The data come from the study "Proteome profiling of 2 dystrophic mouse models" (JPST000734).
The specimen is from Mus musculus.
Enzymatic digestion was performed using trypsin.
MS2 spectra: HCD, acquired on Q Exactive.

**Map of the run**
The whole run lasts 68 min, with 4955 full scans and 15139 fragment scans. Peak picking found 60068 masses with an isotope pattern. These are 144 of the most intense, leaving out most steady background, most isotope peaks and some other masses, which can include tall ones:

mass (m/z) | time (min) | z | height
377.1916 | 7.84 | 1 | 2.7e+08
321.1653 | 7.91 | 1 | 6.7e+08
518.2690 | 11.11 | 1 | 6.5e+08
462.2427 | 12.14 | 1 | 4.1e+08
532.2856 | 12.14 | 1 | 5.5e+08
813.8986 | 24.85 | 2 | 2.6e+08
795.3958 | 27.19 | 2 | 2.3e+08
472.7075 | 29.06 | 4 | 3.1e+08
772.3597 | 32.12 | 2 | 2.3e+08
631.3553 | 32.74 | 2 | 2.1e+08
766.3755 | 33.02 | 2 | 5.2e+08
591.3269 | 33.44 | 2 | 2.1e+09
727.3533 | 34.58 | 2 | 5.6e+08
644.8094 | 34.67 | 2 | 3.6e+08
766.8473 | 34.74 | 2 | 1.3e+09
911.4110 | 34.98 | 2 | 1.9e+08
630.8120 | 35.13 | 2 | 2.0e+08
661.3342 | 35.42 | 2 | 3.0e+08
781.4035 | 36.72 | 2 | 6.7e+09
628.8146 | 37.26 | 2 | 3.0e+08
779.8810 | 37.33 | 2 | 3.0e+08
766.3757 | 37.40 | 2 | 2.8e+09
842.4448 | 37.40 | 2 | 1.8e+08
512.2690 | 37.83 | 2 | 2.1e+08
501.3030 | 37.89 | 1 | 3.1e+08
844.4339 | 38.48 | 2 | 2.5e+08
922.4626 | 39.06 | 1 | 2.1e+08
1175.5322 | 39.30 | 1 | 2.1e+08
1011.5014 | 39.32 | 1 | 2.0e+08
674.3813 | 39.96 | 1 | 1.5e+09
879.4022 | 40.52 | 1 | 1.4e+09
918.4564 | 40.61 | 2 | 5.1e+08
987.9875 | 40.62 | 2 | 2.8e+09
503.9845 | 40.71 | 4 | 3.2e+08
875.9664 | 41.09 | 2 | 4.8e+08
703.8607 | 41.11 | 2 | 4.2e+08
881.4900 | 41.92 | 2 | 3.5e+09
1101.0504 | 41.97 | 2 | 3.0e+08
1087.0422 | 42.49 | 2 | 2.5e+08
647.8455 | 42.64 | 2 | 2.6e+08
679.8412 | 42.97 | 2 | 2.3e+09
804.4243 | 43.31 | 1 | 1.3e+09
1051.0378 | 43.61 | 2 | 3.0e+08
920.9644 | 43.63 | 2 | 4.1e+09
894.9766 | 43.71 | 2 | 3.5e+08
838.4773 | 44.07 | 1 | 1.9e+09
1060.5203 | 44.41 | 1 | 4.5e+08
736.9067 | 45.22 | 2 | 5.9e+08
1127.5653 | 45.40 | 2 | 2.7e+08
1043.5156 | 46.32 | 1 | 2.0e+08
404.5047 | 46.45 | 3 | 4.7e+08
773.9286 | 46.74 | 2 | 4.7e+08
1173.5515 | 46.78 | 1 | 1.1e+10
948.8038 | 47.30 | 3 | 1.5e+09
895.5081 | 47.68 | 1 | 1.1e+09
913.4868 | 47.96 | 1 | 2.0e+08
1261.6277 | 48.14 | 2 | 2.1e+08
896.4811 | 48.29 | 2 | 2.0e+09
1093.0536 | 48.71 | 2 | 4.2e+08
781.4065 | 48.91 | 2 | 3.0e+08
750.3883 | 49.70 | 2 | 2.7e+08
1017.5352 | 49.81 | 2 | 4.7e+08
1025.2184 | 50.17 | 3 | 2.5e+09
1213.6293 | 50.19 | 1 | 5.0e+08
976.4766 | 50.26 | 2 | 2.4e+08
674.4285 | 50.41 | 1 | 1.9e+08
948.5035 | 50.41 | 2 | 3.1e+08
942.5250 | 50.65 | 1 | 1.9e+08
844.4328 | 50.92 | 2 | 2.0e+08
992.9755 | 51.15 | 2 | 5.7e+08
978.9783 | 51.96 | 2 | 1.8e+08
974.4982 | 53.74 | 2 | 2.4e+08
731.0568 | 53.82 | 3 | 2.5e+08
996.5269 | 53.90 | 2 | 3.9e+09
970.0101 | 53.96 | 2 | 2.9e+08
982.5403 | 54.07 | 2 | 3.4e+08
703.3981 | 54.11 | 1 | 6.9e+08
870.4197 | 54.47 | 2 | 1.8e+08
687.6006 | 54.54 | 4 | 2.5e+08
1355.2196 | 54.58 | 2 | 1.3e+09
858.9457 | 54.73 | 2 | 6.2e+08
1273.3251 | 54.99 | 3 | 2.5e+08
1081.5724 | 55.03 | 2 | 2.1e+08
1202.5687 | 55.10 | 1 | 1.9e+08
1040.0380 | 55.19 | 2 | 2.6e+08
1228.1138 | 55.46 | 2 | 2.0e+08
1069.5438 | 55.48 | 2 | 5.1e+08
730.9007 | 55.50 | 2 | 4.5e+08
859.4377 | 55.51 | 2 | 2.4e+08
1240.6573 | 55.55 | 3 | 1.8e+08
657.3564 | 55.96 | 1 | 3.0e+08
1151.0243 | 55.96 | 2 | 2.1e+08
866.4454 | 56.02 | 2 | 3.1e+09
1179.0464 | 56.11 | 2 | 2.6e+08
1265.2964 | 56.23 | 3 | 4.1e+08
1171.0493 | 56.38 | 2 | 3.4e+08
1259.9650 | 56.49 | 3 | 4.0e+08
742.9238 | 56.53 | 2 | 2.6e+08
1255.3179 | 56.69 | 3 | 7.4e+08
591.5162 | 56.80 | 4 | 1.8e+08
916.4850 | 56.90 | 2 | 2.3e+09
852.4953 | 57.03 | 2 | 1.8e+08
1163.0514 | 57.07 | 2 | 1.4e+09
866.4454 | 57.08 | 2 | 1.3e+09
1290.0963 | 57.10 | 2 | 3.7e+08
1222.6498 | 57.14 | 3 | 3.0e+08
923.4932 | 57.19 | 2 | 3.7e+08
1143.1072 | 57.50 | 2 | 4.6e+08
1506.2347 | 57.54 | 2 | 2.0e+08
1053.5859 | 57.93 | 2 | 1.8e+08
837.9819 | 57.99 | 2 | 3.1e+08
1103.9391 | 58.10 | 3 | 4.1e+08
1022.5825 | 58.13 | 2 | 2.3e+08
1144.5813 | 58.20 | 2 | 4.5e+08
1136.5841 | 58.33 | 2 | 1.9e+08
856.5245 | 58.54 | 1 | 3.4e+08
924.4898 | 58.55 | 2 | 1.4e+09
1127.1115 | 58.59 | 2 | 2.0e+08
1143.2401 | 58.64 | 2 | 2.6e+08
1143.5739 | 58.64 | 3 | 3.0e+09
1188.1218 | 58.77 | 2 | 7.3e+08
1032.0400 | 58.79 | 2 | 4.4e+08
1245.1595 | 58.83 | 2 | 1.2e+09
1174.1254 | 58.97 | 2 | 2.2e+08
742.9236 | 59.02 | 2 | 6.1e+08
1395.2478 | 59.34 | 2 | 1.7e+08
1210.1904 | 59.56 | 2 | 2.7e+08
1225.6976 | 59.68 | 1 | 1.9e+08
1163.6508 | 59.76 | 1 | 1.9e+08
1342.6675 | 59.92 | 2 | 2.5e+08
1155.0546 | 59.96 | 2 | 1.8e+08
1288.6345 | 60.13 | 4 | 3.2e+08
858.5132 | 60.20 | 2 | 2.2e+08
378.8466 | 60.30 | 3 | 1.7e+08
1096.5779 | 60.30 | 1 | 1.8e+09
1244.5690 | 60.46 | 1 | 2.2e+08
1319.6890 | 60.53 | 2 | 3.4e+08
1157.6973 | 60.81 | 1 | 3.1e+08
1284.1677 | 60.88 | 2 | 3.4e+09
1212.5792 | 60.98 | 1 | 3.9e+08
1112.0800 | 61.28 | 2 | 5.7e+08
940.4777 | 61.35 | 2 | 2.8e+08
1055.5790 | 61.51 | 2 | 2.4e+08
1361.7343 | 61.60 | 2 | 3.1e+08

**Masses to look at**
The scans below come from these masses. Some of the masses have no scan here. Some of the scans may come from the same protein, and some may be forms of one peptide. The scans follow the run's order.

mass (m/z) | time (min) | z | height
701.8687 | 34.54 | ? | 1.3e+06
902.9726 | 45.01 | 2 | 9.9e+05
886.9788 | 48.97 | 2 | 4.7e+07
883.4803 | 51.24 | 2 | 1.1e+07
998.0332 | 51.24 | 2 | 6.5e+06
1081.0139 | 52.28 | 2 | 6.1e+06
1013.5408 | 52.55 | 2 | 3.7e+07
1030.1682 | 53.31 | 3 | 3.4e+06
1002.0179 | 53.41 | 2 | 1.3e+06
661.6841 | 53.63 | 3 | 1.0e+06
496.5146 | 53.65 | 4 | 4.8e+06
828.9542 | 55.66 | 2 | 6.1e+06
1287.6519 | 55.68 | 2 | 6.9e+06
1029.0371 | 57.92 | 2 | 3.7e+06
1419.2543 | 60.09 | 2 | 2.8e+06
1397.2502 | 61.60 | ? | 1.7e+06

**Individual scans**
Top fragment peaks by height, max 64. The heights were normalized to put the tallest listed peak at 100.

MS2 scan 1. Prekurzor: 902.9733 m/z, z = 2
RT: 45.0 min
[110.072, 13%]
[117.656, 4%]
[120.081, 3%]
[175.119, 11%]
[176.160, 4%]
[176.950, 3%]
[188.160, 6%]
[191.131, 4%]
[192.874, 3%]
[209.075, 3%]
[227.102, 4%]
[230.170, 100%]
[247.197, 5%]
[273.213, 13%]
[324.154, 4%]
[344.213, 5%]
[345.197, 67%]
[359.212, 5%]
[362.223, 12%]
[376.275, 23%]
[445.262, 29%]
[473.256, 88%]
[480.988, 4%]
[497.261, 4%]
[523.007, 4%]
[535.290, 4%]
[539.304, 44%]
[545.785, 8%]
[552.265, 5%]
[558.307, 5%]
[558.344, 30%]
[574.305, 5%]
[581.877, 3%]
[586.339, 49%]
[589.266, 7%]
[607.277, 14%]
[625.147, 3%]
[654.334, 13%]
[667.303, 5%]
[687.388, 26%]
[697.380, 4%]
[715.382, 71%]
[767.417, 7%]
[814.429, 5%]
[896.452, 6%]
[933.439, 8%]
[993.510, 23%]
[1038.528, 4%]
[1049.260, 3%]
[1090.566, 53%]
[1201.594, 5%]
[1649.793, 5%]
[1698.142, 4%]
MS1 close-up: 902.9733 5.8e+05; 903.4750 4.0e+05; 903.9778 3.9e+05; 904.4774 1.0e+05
Identified fragments: 227.102 int EP; 230.170 tag ion; 324.154 int EPP; 345.197 b1; 376.275 y1; 445.262 a2; 473.256 b2; 497.261 y6++; 539.304 y2; 545.785 y7++; 552.265 int PPEID; 558.344 a3; 586.339 b3; 654.334 y3; 687.388 a4; 715.382 b4; 767.417 y4; 896.452 y5; 993.510 y6; 1038.528 b7; 1090.566 y7; 1201.594 y8-H2O
Potential peptides:
1. [TMT6plex]-DQLEPPEIDM[Dioxidation]K[TMT6plex], probable

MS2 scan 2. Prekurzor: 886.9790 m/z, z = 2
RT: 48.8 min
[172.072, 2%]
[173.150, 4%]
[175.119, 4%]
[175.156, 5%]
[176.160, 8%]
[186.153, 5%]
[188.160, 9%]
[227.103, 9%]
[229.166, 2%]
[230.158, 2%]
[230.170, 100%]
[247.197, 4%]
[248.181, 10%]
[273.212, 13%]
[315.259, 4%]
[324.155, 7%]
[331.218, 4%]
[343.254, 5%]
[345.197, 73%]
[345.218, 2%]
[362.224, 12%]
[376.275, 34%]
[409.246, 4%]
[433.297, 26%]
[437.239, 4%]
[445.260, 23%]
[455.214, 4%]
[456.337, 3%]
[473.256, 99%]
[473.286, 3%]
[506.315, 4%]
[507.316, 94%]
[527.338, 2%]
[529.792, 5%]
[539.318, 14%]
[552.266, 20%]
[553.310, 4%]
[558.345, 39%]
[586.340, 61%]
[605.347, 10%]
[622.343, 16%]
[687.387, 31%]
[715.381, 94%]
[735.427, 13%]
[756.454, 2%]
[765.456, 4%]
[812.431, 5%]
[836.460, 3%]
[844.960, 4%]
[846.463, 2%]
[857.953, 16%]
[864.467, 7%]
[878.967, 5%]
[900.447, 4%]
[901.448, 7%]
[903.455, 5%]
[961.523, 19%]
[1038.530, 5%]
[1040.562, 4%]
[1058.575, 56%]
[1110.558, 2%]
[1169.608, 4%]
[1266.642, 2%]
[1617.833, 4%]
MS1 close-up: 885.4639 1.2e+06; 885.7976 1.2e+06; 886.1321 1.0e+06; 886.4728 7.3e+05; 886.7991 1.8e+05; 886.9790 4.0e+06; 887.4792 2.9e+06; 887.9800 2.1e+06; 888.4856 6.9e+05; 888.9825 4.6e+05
Against scan 1, this peptide measures about 31.99 Da lighter. Shared peaks include that scan's b1, b2, b3, b4, b7 and y1. Moved by the same mass: that scan's y2 to 507.316, y3 to 622.343, y4 to 735.427, y5 to 864.467, y6 to 961.523.
Identified fragments: 227.103 int EP; 230.170 tag ion; 324.155 int EPP; 345.197 b1; 376.275 y1; 437.239 int LEPP; 445.260 a2; 455.214 int PEID; 473.256 b2; 507.316 y2; 529.792 y7++; 552.266 int PPEID; 558.345 a3; 586.340 b3; 622.343 y3; 687.387 a4; 715.381 b4; 735.427 y4; 812.431 b5; 846.463 y5-H2O; 864.467 y5; 961.523 y6; 1038.530 b7; 1040.562 y7-H2O; 1058.575 y7; 1169.608 y8-H2O; 1266.642 b9
Potential peptides:
1. [TMT6plex]-DQLEPPEIDMK[TMT6plex], confident

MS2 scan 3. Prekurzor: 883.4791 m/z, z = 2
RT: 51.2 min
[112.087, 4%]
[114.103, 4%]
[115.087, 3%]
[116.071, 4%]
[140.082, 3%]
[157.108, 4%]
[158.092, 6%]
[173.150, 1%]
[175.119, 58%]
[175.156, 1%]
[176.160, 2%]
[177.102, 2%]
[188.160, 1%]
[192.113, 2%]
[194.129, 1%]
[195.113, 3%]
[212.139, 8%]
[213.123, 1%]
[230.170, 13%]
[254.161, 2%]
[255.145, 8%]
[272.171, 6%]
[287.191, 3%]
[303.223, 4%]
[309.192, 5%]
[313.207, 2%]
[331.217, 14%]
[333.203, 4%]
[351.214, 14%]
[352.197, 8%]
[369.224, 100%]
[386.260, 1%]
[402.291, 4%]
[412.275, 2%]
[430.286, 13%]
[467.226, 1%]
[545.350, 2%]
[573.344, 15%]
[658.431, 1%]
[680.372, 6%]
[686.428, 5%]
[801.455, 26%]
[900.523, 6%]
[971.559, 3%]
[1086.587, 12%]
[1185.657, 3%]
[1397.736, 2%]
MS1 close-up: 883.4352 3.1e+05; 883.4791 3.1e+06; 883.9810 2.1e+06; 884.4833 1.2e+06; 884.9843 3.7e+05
Identified fragments: 112.087 imm R-NH3; 157.108 y1-H2O; 158.092 y1-NH3; 175.119 y1; 195.113 int PP; 230.170 tag ion; 254.161 y2-H2O; 255.145 y2-NH3; 272.171 y2; 303.223 a1; 331.217 b1; 351.214 y3-H2O; 352.197 y3-NH3; 369.224 y3; 402.291 a2; 412.275 b2-H2O; 430.286 b2; 467.226 y4-NH3; 545.350 a3; 573.344 b3; 658.431 a4; 680.372 y6; 686.428 b4; 801.455 b5; 900.523 b6; 971.559 b7; 1086.587 b8; 1185.657 b9; 1397.736 b11
Potential peptides:
1. [TMT6plex]-TVE[Methyl]LDVADVPDPPR, probable

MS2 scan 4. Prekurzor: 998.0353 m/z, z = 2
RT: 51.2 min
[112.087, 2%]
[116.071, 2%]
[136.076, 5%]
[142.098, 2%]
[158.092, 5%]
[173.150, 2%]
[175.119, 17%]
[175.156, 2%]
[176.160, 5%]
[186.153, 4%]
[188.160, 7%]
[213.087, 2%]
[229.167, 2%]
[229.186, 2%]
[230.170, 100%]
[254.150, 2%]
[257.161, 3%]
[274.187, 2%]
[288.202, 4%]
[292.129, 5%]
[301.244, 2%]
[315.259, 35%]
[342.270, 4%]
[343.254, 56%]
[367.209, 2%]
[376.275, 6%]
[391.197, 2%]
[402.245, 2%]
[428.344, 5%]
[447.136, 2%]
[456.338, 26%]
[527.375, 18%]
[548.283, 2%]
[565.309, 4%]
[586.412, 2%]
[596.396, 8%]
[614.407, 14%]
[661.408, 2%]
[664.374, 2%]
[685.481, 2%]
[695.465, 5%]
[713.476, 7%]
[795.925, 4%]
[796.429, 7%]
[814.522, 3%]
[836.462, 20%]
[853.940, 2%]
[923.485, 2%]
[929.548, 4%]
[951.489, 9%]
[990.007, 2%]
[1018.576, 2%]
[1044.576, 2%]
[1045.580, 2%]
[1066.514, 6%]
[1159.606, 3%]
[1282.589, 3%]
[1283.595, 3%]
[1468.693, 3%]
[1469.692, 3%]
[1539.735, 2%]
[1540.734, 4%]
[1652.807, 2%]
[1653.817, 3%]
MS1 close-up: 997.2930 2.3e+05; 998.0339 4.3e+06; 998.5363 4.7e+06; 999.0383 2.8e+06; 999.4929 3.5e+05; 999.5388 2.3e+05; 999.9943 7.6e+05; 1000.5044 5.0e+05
Identified fragments: 112.087 imm R-NH3; 136.076 imm Y; 158.092 y1-NH3; 175.119 y1; 230.170 tag ion; 257.161 y2-NH3; 274.187 y2; 292.129 int YQ; 315.259 a1; 343.254 b1; 391.197 int VYQ; 402.245 y3; 428.344 a2; 447.136 int TDDD; 456.338 b2; 527.375 b3; 548.283 y4-NH3; 565.309 y4; 586.412 a4; 596.396 b4-H2O; 614.407 b4; 664.374 y5; 685.481 a5; 695.465 b5-H2O; 713.476 b5; 814.522 b6; 836.462 y7; 929.548 b7; 951.489 y8; 1044.576 b8; 1045.580 b8 iso1; 1066.514 y9; 1159.606 b9; 1282.589 y11; 1283.595 y11 iso1; 1468.693 y13; 1469.692 y13 iso1; 1539.735 y14; 1540.734 y14 iso1; 1652.807 y15; 1653.817 y15 iso1
Potential peptides:
1. [TMT6plex]-IIASVTDDDATVYQVR, confident

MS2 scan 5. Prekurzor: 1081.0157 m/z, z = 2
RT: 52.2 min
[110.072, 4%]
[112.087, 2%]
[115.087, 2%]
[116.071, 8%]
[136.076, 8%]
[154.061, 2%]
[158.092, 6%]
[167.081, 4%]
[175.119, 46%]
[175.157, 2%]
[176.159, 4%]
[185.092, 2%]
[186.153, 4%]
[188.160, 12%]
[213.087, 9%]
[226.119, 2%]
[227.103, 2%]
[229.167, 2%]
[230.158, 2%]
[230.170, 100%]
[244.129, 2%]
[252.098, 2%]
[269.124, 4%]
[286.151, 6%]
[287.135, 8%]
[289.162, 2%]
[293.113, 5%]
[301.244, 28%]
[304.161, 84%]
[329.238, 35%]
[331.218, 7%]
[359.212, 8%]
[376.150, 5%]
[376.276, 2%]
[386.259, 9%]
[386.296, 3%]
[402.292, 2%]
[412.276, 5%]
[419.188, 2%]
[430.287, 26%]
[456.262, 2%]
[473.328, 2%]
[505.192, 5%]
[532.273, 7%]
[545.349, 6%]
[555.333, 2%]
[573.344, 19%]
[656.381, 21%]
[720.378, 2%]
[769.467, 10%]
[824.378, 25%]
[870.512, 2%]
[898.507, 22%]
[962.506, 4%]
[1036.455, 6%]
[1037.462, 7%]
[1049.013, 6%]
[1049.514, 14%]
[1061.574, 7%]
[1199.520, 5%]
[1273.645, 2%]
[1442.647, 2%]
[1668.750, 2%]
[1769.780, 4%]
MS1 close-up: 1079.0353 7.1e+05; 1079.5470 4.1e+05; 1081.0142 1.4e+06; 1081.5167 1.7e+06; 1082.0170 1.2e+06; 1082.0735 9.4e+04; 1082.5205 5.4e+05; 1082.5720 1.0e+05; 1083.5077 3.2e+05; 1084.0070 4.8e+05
Identified fragments: 112.087 imm R-NH3; 136.076 imm Y; 158.092 y1-NH3; 175.119 y1; 185.092 int PD-CO; 213.087 int PD; 230.170 tag ion; 286.151 y2-H2O; 287.135 y2-NH3; 293.113 int EY; 301.244 a1; 304.161 y2; 329.238 b1; 376.150 int YPD; 402.292 a2; 412.276 b2-H2O; 419.188 y3; 430.287 b2; 505.192 int EYPD; 532.273 y4; 545.349 a3; 555.333 b3-H2O; 573.344 b3; 656.381 b4-CH4SO; 720.378 b4; 769.467 b5-CH4SO; 824.378 y6; 898.507 b6-CH4SO; 962.506 b6; 1036.455 y8; 1037.462 y8 iso1; 1049.013 parent-CH4SO++; 1049.514 parent-CH4SO++ iso1; 1061.574 b7-CH4SO; 1199.520 y9; 1273.645 b9-CH4SO
Potential peptides:
1. [TMT6plex]-VTE[Methyl]M[Oxidation]LEYPDYELDER, probable

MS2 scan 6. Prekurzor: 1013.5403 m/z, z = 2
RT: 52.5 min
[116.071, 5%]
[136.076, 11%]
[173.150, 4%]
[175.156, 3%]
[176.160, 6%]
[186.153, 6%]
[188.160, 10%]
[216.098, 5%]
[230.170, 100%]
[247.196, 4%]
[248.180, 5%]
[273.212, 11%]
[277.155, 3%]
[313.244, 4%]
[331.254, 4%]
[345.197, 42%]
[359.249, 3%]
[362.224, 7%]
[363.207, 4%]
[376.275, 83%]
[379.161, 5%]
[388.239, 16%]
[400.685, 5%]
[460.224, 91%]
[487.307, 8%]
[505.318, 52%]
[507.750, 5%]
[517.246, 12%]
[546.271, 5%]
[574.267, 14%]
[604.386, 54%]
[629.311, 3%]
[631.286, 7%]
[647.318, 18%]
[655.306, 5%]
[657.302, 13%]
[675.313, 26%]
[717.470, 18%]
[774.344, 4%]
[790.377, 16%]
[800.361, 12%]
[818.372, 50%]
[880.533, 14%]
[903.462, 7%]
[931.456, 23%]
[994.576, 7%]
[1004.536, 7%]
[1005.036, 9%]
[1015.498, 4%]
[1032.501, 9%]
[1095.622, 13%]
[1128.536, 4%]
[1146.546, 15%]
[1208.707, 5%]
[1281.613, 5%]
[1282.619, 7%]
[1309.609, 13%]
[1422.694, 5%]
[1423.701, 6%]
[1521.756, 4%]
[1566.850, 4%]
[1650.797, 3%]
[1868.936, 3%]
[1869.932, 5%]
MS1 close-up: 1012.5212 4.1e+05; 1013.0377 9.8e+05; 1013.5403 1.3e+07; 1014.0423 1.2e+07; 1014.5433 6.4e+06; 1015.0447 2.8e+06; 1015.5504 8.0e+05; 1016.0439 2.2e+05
Identified fragments: 136.076 imm Y; 216.098 int TN; 230.170 tag ion; 277.155 int YI; 345.197 b1; 359.249 y1-NH3; 376.275 y1; 379.161 int TNY; 460.224 b2; 487.307 y2-H2O; 505.318 y2; 517.246 b3; 546.271 a4; 574.267 b4; 604.386 y3; 647.318 a5; 657.302 b5-H2O; 675.313 b5; 717.470 y4; 790.377 a6; 800.361 b6-H2O; 818.372 b6; 880.533 y5; 903.462 a7; 931.456 b7; 994.576 y6; 1004.536 parent-H2O++; 1005.036 parent-H2O++ iso1; 1032.501 b8; 1095.622 y7; 1128.536 b9-H2O; 1146.546 b9; 1208.707 y8; 1281.613 a10; 1282.619 a10 iso1; 1309.609 b10; 1422.694 b11; 1423.701 b11 iso1; 1521.756 b12; 1566.850 y12; 1650.797 b13
Potential peptides:
1. [TMT6plex]-DDGGTE[Methyl]ITNYIVEK[TMT6plex], probable

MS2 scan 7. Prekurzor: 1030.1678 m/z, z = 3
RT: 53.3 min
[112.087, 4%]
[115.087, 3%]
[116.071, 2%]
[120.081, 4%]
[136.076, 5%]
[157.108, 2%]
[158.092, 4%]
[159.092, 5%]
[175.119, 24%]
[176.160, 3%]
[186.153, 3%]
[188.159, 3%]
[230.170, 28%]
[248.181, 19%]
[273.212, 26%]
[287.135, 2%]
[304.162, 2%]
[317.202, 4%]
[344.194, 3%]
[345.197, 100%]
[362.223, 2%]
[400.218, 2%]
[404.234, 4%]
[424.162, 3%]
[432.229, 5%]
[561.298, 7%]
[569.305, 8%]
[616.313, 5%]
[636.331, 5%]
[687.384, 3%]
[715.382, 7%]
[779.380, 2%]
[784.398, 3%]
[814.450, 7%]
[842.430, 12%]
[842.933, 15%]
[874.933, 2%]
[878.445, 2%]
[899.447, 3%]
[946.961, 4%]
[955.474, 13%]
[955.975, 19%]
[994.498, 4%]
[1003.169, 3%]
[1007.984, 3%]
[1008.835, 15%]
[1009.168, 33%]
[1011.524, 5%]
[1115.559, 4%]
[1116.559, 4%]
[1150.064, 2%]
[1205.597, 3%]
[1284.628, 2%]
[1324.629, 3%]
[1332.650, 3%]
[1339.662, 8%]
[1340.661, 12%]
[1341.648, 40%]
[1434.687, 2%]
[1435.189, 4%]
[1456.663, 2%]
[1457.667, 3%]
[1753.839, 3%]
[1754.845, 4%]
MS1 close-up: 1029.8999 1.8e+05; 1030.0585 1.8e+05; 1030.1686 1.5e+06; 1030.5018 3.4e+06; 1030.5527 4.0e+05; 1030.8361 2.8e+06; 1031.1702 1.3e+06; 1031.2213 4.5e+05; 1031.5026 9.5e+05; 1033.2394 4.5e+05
Identified fragments: 112.087 imm R-NH3; 120.081 imm F; 136.076 imm Y; 157.108 y1-H2O; 158.092 y1-NH3; 159.092 imm W; 175.119 y1; 230.170 tag ion; 287.135 y2-NH3; 304.162 y2; 317.202 a1; 345.197 b1; 400.218 y3-NH3; 404.234 a2; 432.229 b2; 616.313 b4-CH4SO; 715.382 b5-CH4SO; 779.380 b5; 784.398 y6; 814.450 b6-CH4SO; 878.445 b6; 946.961 y17-NH3++; 955.474 y17++; 955.975 y17++ iso1; 994.498 y8-NH3; 1008.835 parent-CH4SO+++; 1009.168 parent-CH4SO+++ iso1; 1011.524 y8; 1115.559 b8-CH4SO; 1116.559 b8-CH4SO iso1; 1284.628 y11; 1341.648 y12; 1456.663 y13; 1457.667 y13 iso1; 1753.839 y16; 1754.845 y16 iso1
Potential peptides:
1. [TMT6plex]-N[Deamidated]SM[Oxidation]TVVWDRPTVDGGSEINGYFLER, confident

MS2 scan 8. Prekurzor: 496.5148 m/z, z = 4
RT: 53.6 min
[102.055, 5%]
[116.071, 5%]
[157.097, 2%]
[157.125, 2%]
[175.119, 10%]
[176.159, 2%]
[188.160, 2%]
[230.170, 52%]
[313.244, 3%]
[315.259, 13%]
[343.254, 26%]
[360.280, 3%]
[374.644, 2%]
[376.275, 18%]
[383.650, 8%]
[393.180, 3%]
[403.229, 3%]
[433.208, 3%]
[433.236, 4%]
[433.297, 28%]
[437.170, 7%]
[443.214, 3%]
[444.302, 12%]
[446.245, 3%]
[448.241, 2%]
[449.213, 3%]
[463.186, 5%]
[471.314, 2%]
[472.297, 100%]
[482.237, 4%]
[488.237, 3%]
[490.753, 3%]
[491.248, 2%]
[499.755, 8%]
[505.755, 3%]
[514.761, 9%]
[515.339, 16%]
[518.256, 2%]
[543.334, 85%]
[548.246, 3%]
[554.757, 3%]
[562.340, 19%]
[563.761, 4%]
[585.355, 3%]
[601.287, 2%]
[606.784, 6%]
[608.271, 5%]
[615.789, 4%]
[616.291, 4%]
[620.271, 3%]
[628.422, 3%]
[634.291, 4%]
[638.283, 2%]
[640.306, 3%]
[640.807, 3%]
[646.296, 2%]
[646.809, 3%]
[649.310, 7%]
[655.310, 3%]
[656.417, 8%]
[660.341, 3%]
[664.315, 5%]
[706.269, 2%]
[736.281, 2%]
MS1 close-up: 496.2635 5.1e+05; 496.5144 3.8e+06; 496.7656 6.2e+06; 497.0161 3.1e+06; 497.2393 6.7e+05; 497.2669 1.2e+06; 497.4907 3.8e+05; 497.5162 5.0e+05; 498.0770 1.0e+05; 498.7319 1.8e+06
Identified fragments: 102.055 imm E; 230.170 tag ion; 315.259 a1; 343.254 b1; 376.275 y1; 433.297 y2; 444.302 a2; 472.297 b2; 515.339 a3; 543.334 b3; 562.340 y3; 563.761 y8-NH3++; 606.784 y9-H2O++; 615.789 y9++; 616.291 y9++ iso1; 628.422 a4; 655.310 y10-H2O++; 656.417 b4; 660.341 y4-NH3; 664.315 y10++
Potential peptides:
1. [TMT6plex]-IEALPSDISIDEGK[TMT6plex], carrying a calcium ion in place of two protons (+37.947 Da) at an undetermined site, probable

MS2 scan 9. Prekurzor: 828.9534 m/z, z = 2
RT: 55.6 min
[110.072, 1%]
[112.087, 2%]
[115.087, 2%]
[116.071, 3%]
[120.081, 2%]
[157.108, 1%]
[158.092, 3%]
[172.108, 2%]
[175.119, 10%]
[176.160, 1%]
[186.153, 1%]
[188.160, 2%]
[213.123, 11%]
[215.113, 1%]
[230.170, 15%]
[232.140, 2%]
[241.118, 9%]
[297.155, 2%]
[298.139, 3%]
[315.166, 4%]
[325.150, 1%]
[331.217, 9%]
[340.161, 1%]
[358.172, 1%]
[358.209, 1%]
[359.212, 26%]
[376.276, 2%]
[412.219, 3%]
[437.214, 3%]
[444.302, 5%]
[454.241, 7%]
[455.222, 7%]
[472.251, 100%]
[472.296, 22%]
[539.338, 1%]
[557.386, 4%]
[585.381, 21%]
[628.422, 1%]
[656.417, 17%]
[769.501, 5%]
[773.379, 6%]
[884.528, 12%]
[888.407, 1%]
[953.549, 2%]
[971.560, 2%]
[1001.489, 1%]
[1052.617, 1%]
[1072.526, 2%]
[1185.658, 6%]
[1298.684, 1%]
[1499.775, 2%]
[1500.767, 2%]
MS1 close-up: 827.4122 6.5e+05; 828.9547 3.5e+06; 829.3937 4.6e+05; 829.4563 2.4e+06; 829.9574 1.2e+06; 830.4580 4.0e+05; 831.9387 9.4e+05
Identified fragments: 112.087 imm R-NH3; 157.108 y1-H2O; 158.092 y1-NH3; 175.119 y1; 213.123 int PE[Methyl]-CO; 215.113 y2-NH3; 230.170 tag ion; 232.140 y2; 241.118 int PE[Methyl]; 298.139 int PE[Methyl]G; 331.217 a1; 358.172 y3-NH3; 359.212 b1; 444.302 a2; 454.241 y4-H2O; 455.222 y4-NH3; 472.251 y4; 472.296 b2; 557.386 a3; 585.381 b3; 628.422 a4; 656.417 b4; 769.501 b5; 773.379 y7; 884.528 b6; 888.407 y8; 953.549 b7-H2O; 971.560 b7; 1001.489 y9; 1052.617 b8-H2O; 1072.526 y10; 1185.658 b9; 1298.684 y12
Potential peptides:
1. [TMT6plex]-ELLALDSVDPE[Methyl]GR, probable

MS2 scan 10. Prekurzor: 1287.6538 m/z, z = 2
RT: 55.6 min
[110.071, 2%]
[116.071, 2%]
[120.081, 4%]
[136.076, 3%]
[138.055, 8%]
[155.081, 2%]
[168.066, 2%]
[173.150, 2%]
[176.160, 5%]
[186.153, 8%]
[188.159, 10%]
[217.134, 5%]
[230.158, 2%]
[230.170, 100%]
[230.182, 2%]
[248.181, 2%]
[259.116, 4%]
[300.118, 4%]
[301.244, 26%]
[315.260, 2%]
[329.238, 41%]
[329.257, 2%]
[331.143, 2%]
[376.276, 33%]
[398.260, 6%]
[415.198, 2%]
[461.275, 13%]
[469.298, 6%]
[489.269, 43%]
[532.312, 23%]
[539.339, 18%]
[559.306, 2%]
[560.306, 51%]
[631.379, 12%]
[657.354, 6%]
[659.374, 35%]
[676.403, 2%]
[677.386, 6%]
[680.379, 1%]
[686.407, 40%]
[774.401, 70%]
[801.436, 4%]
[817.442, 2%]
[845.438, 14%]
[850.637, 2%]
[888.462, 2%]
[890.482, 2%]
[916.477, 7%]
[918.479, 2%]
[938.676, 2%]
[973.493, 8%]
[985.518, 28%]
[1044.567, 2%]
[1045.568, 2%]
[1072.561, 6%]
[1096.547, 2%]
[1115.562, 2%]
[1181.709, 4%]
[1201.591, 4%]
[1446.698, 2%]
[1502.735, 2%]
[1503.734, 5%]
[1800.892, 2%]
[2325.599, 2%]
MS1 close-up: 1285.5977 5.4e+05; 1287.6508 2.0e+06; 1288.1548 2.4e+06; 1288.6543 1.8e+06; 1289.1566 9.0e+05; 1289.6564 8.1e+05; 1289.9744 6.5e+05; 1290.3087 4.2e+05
Identified fragments: 120.081 imm F; 136.076 imm Y; 155.081 int GP; 230.170 tag ion; 300.118 int PSD; 301.244 a1; 329.238 b1; 331.143 int C[Carbamidomethyl]AV; 376.276 y1; 461.275 a2; 489.269 b2; 532.312 a3; 539.339 y2; 560.306 b3; 631.379 a4; 659.374 b4; 686.407 y3; 774.401 b5; 801.436 y4; 817.442 a6; 845.438 b6; 888.462 y5; 916.477 b7; 973.493 b8; 985.518 y6; 1044.567 a9; 1072.561 b9; 1096.547 y7-H2O; 1201.591 y8; 1502.735 y11; 1800.892 y15
Potential peptides:
1. [TMT6plex]-VC[Carbamidomethyl]AVN[Deamidated]AAGVGPFSEPSDFYK[TMT6plex], confident

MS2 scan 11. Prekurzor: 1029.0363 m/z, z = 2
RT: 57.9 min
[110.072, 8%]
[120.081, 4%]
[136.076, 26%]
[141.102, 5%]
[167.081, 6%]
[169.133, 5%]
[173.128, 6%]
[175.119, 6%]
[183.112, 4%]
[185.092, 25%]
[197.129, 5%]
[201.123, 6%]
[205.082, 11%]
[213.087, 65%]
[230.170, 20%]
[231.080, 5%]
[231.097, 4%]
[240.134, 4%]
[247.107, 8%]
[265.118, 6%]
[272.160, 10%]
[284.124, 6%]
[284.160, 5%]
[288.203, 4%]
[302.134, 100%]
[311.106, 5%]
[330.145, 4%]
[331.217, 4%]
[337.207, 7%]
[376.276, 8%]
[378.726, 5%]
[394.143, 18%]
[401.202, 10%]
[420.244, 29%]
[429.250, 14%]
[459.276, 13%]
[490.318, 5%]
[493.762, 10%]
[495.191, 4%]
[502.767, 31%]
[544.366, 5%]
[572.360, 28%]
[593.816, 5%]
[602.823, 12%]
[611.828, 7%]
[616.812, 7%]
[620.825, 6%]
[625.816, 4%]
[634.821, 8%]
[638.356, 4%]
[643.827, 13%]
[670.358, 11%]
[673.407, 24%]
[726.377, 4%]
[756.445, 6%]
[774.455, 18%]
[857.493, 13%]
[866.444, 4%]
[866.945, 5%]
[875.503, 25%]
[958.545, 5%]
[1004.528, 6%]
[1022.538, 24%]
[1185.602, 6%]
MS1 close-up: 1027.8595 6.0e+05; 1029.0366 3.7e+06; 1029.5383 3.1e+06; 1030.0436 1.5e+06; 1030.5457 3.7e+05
Identified fragments: 136.076 imm Y; 169.133 int VP-CO; 173.128 int TV-CO; 183.112 int TV-H2O; 185.092 int PD-CO; 197.129 int VP; 201.123 int TV; 205.082 y2; 213.087 int PD; 230.170 tag ion; 247.107 int YT-H2O; 265.118 int YT; 272.160 int TGL; 284.124 y3-H2O; 302.134 y3; 311.106 int M[Oxidation]Y; 331.217 b1; 401.202 y4; 459.276 b2; 544.366 a3; 572.360 b3; 673.407 b4; 756.445 b5-H2O; 774.455 b5; 857.493 b6-H2O; 875.503 b6; 958.545 b7-CH4SO; 1004.528 b7-H2O; 1022.538 b7; 1185.602 b8
Potential peptides:
1. [TMT6plex]-TQITTTM[Oxidation]YTVTGLVPDA, confident

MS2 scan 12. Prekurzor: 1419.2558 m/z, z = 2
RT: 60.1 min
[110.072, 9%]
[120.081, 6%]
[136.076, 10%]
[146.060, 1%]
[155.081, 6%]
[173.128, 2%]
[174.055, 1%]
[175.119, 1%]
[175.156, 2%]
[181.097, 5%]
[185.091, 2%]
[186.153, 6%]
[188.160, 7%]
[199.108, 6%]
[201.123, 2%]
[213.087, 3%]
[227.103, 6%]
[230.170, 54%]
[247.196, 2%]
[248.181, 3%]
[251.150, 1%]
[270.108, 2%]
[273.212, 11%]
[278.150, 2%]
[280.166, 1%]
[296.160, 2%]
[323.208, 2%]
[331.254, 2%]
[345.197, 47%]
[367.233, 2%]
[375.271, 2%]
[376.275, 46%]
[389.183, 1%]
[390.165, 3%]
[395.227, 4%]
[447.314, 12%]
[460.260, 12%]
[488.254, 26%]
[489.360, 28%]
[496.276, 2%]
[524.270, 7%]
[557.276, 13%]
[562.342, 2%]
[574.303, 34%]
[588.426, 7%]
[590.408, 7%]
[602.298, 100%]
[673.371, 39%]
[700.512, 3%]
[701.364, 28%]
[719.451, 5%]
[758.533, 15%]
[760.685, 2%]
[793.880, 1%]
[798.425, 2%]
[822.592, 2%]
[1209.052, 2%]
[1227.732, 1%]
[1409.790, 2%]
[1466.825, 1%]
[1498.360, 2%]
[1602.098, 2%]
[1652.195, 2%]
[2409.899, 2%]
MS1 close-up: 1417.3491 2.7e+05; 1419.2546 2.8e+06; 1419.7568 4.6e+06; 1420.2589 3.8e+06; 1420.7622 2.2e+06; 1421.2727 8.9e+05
Identified fragments: 120.081 imm F; 136.076 imm Y; 155.081 int GP; 173.128 int TV-CO; 181.097 int PT-H2O; 199.108 int PT; 201.123 int TV; 227.103 int PE; 230.170 tag ion; 278.150 int PPT-H2O; 296.160 int PPT; 345.197 b1; 376.275 y1; 390.165 int PEY; 395.227 int VPPT; 460.260 a2; 488.254 b2; 489.360 y2; 524.270 int PPTVE; 574.303 a3; 588.426 y3; 602.298 b3; 673.371 a4; 701.364 b4; 758.533 y5; 798.425 b5; 1409.790 y10
Potential peptides:
1. [TMT6plex]-DE[Methyl]NVPPTVEFGPEYFDGLVIK[TMT6plex], probable

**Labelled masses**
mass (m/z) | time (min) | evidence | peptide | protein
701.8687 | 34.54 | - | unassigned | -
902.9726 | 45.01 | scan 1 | [TMT6plex]-DQLEPPEIDM[Dioxidation]K[TMT6plex] | Ttn
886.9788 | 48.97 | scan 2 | [TMT6plex]-DQLEPPEIDMK[TMT6plex] | Ttn
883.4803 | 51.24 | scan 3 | [TMT6plex]-TVE[Methyl]LDVADVPDPPR | Ttn
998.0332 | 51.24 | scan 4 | [TMT6plex]-IIASVTDDDATVYQVR | Ttn
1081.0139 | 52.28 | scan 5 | [TMT6plex]-VTE[Methyl]M[Oxidation]LEYPDYELDER | Ttn
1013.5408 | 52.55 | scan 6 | [TMT6plex]-DDGGTE[Methyl]ITNYIVEK[TMT6plex] | Ttn
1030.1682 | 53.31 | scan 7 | [TMT6plex]-N[Deamidated]SM[Oxidation]TVVWDRPTVDGGSEINGYFLER | Ttn
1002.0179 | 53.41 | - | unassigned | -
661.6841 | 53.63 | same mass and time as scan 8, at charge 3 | [TMT6plex]-IEALPSDISIDEGK[TMT6plex] + a calcium ion in place of two protons (+37.947 Da) (site open) | Ttn
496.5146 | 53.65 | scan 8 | [TMT6plex]-IEALPSDISIDEGK[TMT6plex] with a calcium ion in place of two protons (+37.947 Da) (unlocalised) | Ttn
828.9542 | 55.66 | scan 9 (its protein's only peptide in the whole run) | [TMT6plex]-ELLALDSVDPE[Methyl]GR | Bag3 (rests on one peptide)
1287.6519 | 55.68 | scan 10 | [TMT6plex]-VC[Carbamidomethyl]AVN[Deamidated]AAGVGPFSEPSDFYK[TMT6plex] | Ttn
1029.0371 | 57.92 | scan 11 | [TMT6plex]-TQITTTM[Oxidation]YTVTGLVPDA | Ttn
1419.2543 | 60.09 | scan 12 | [TMT6plex]-DE[Methyl]NVPPTVEFGPEYFDGLVIK[TMT6plex] | Ttn
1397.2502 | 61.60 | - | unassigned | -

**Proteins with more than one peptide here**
- Scans 1, 2, 3, 4, 5, 6, 7, 8, 10, 11 and 12: 10 peptides of Titin (Ttn, A2ASS6). These scans cover residues 28258-28268, 28869-28893, 28929-28948, 29740-29760, 30556-30569, 31916-31930, 32171-32187, 32777-32792, 32902-32915 and 35120-35133 of its 35213 residues.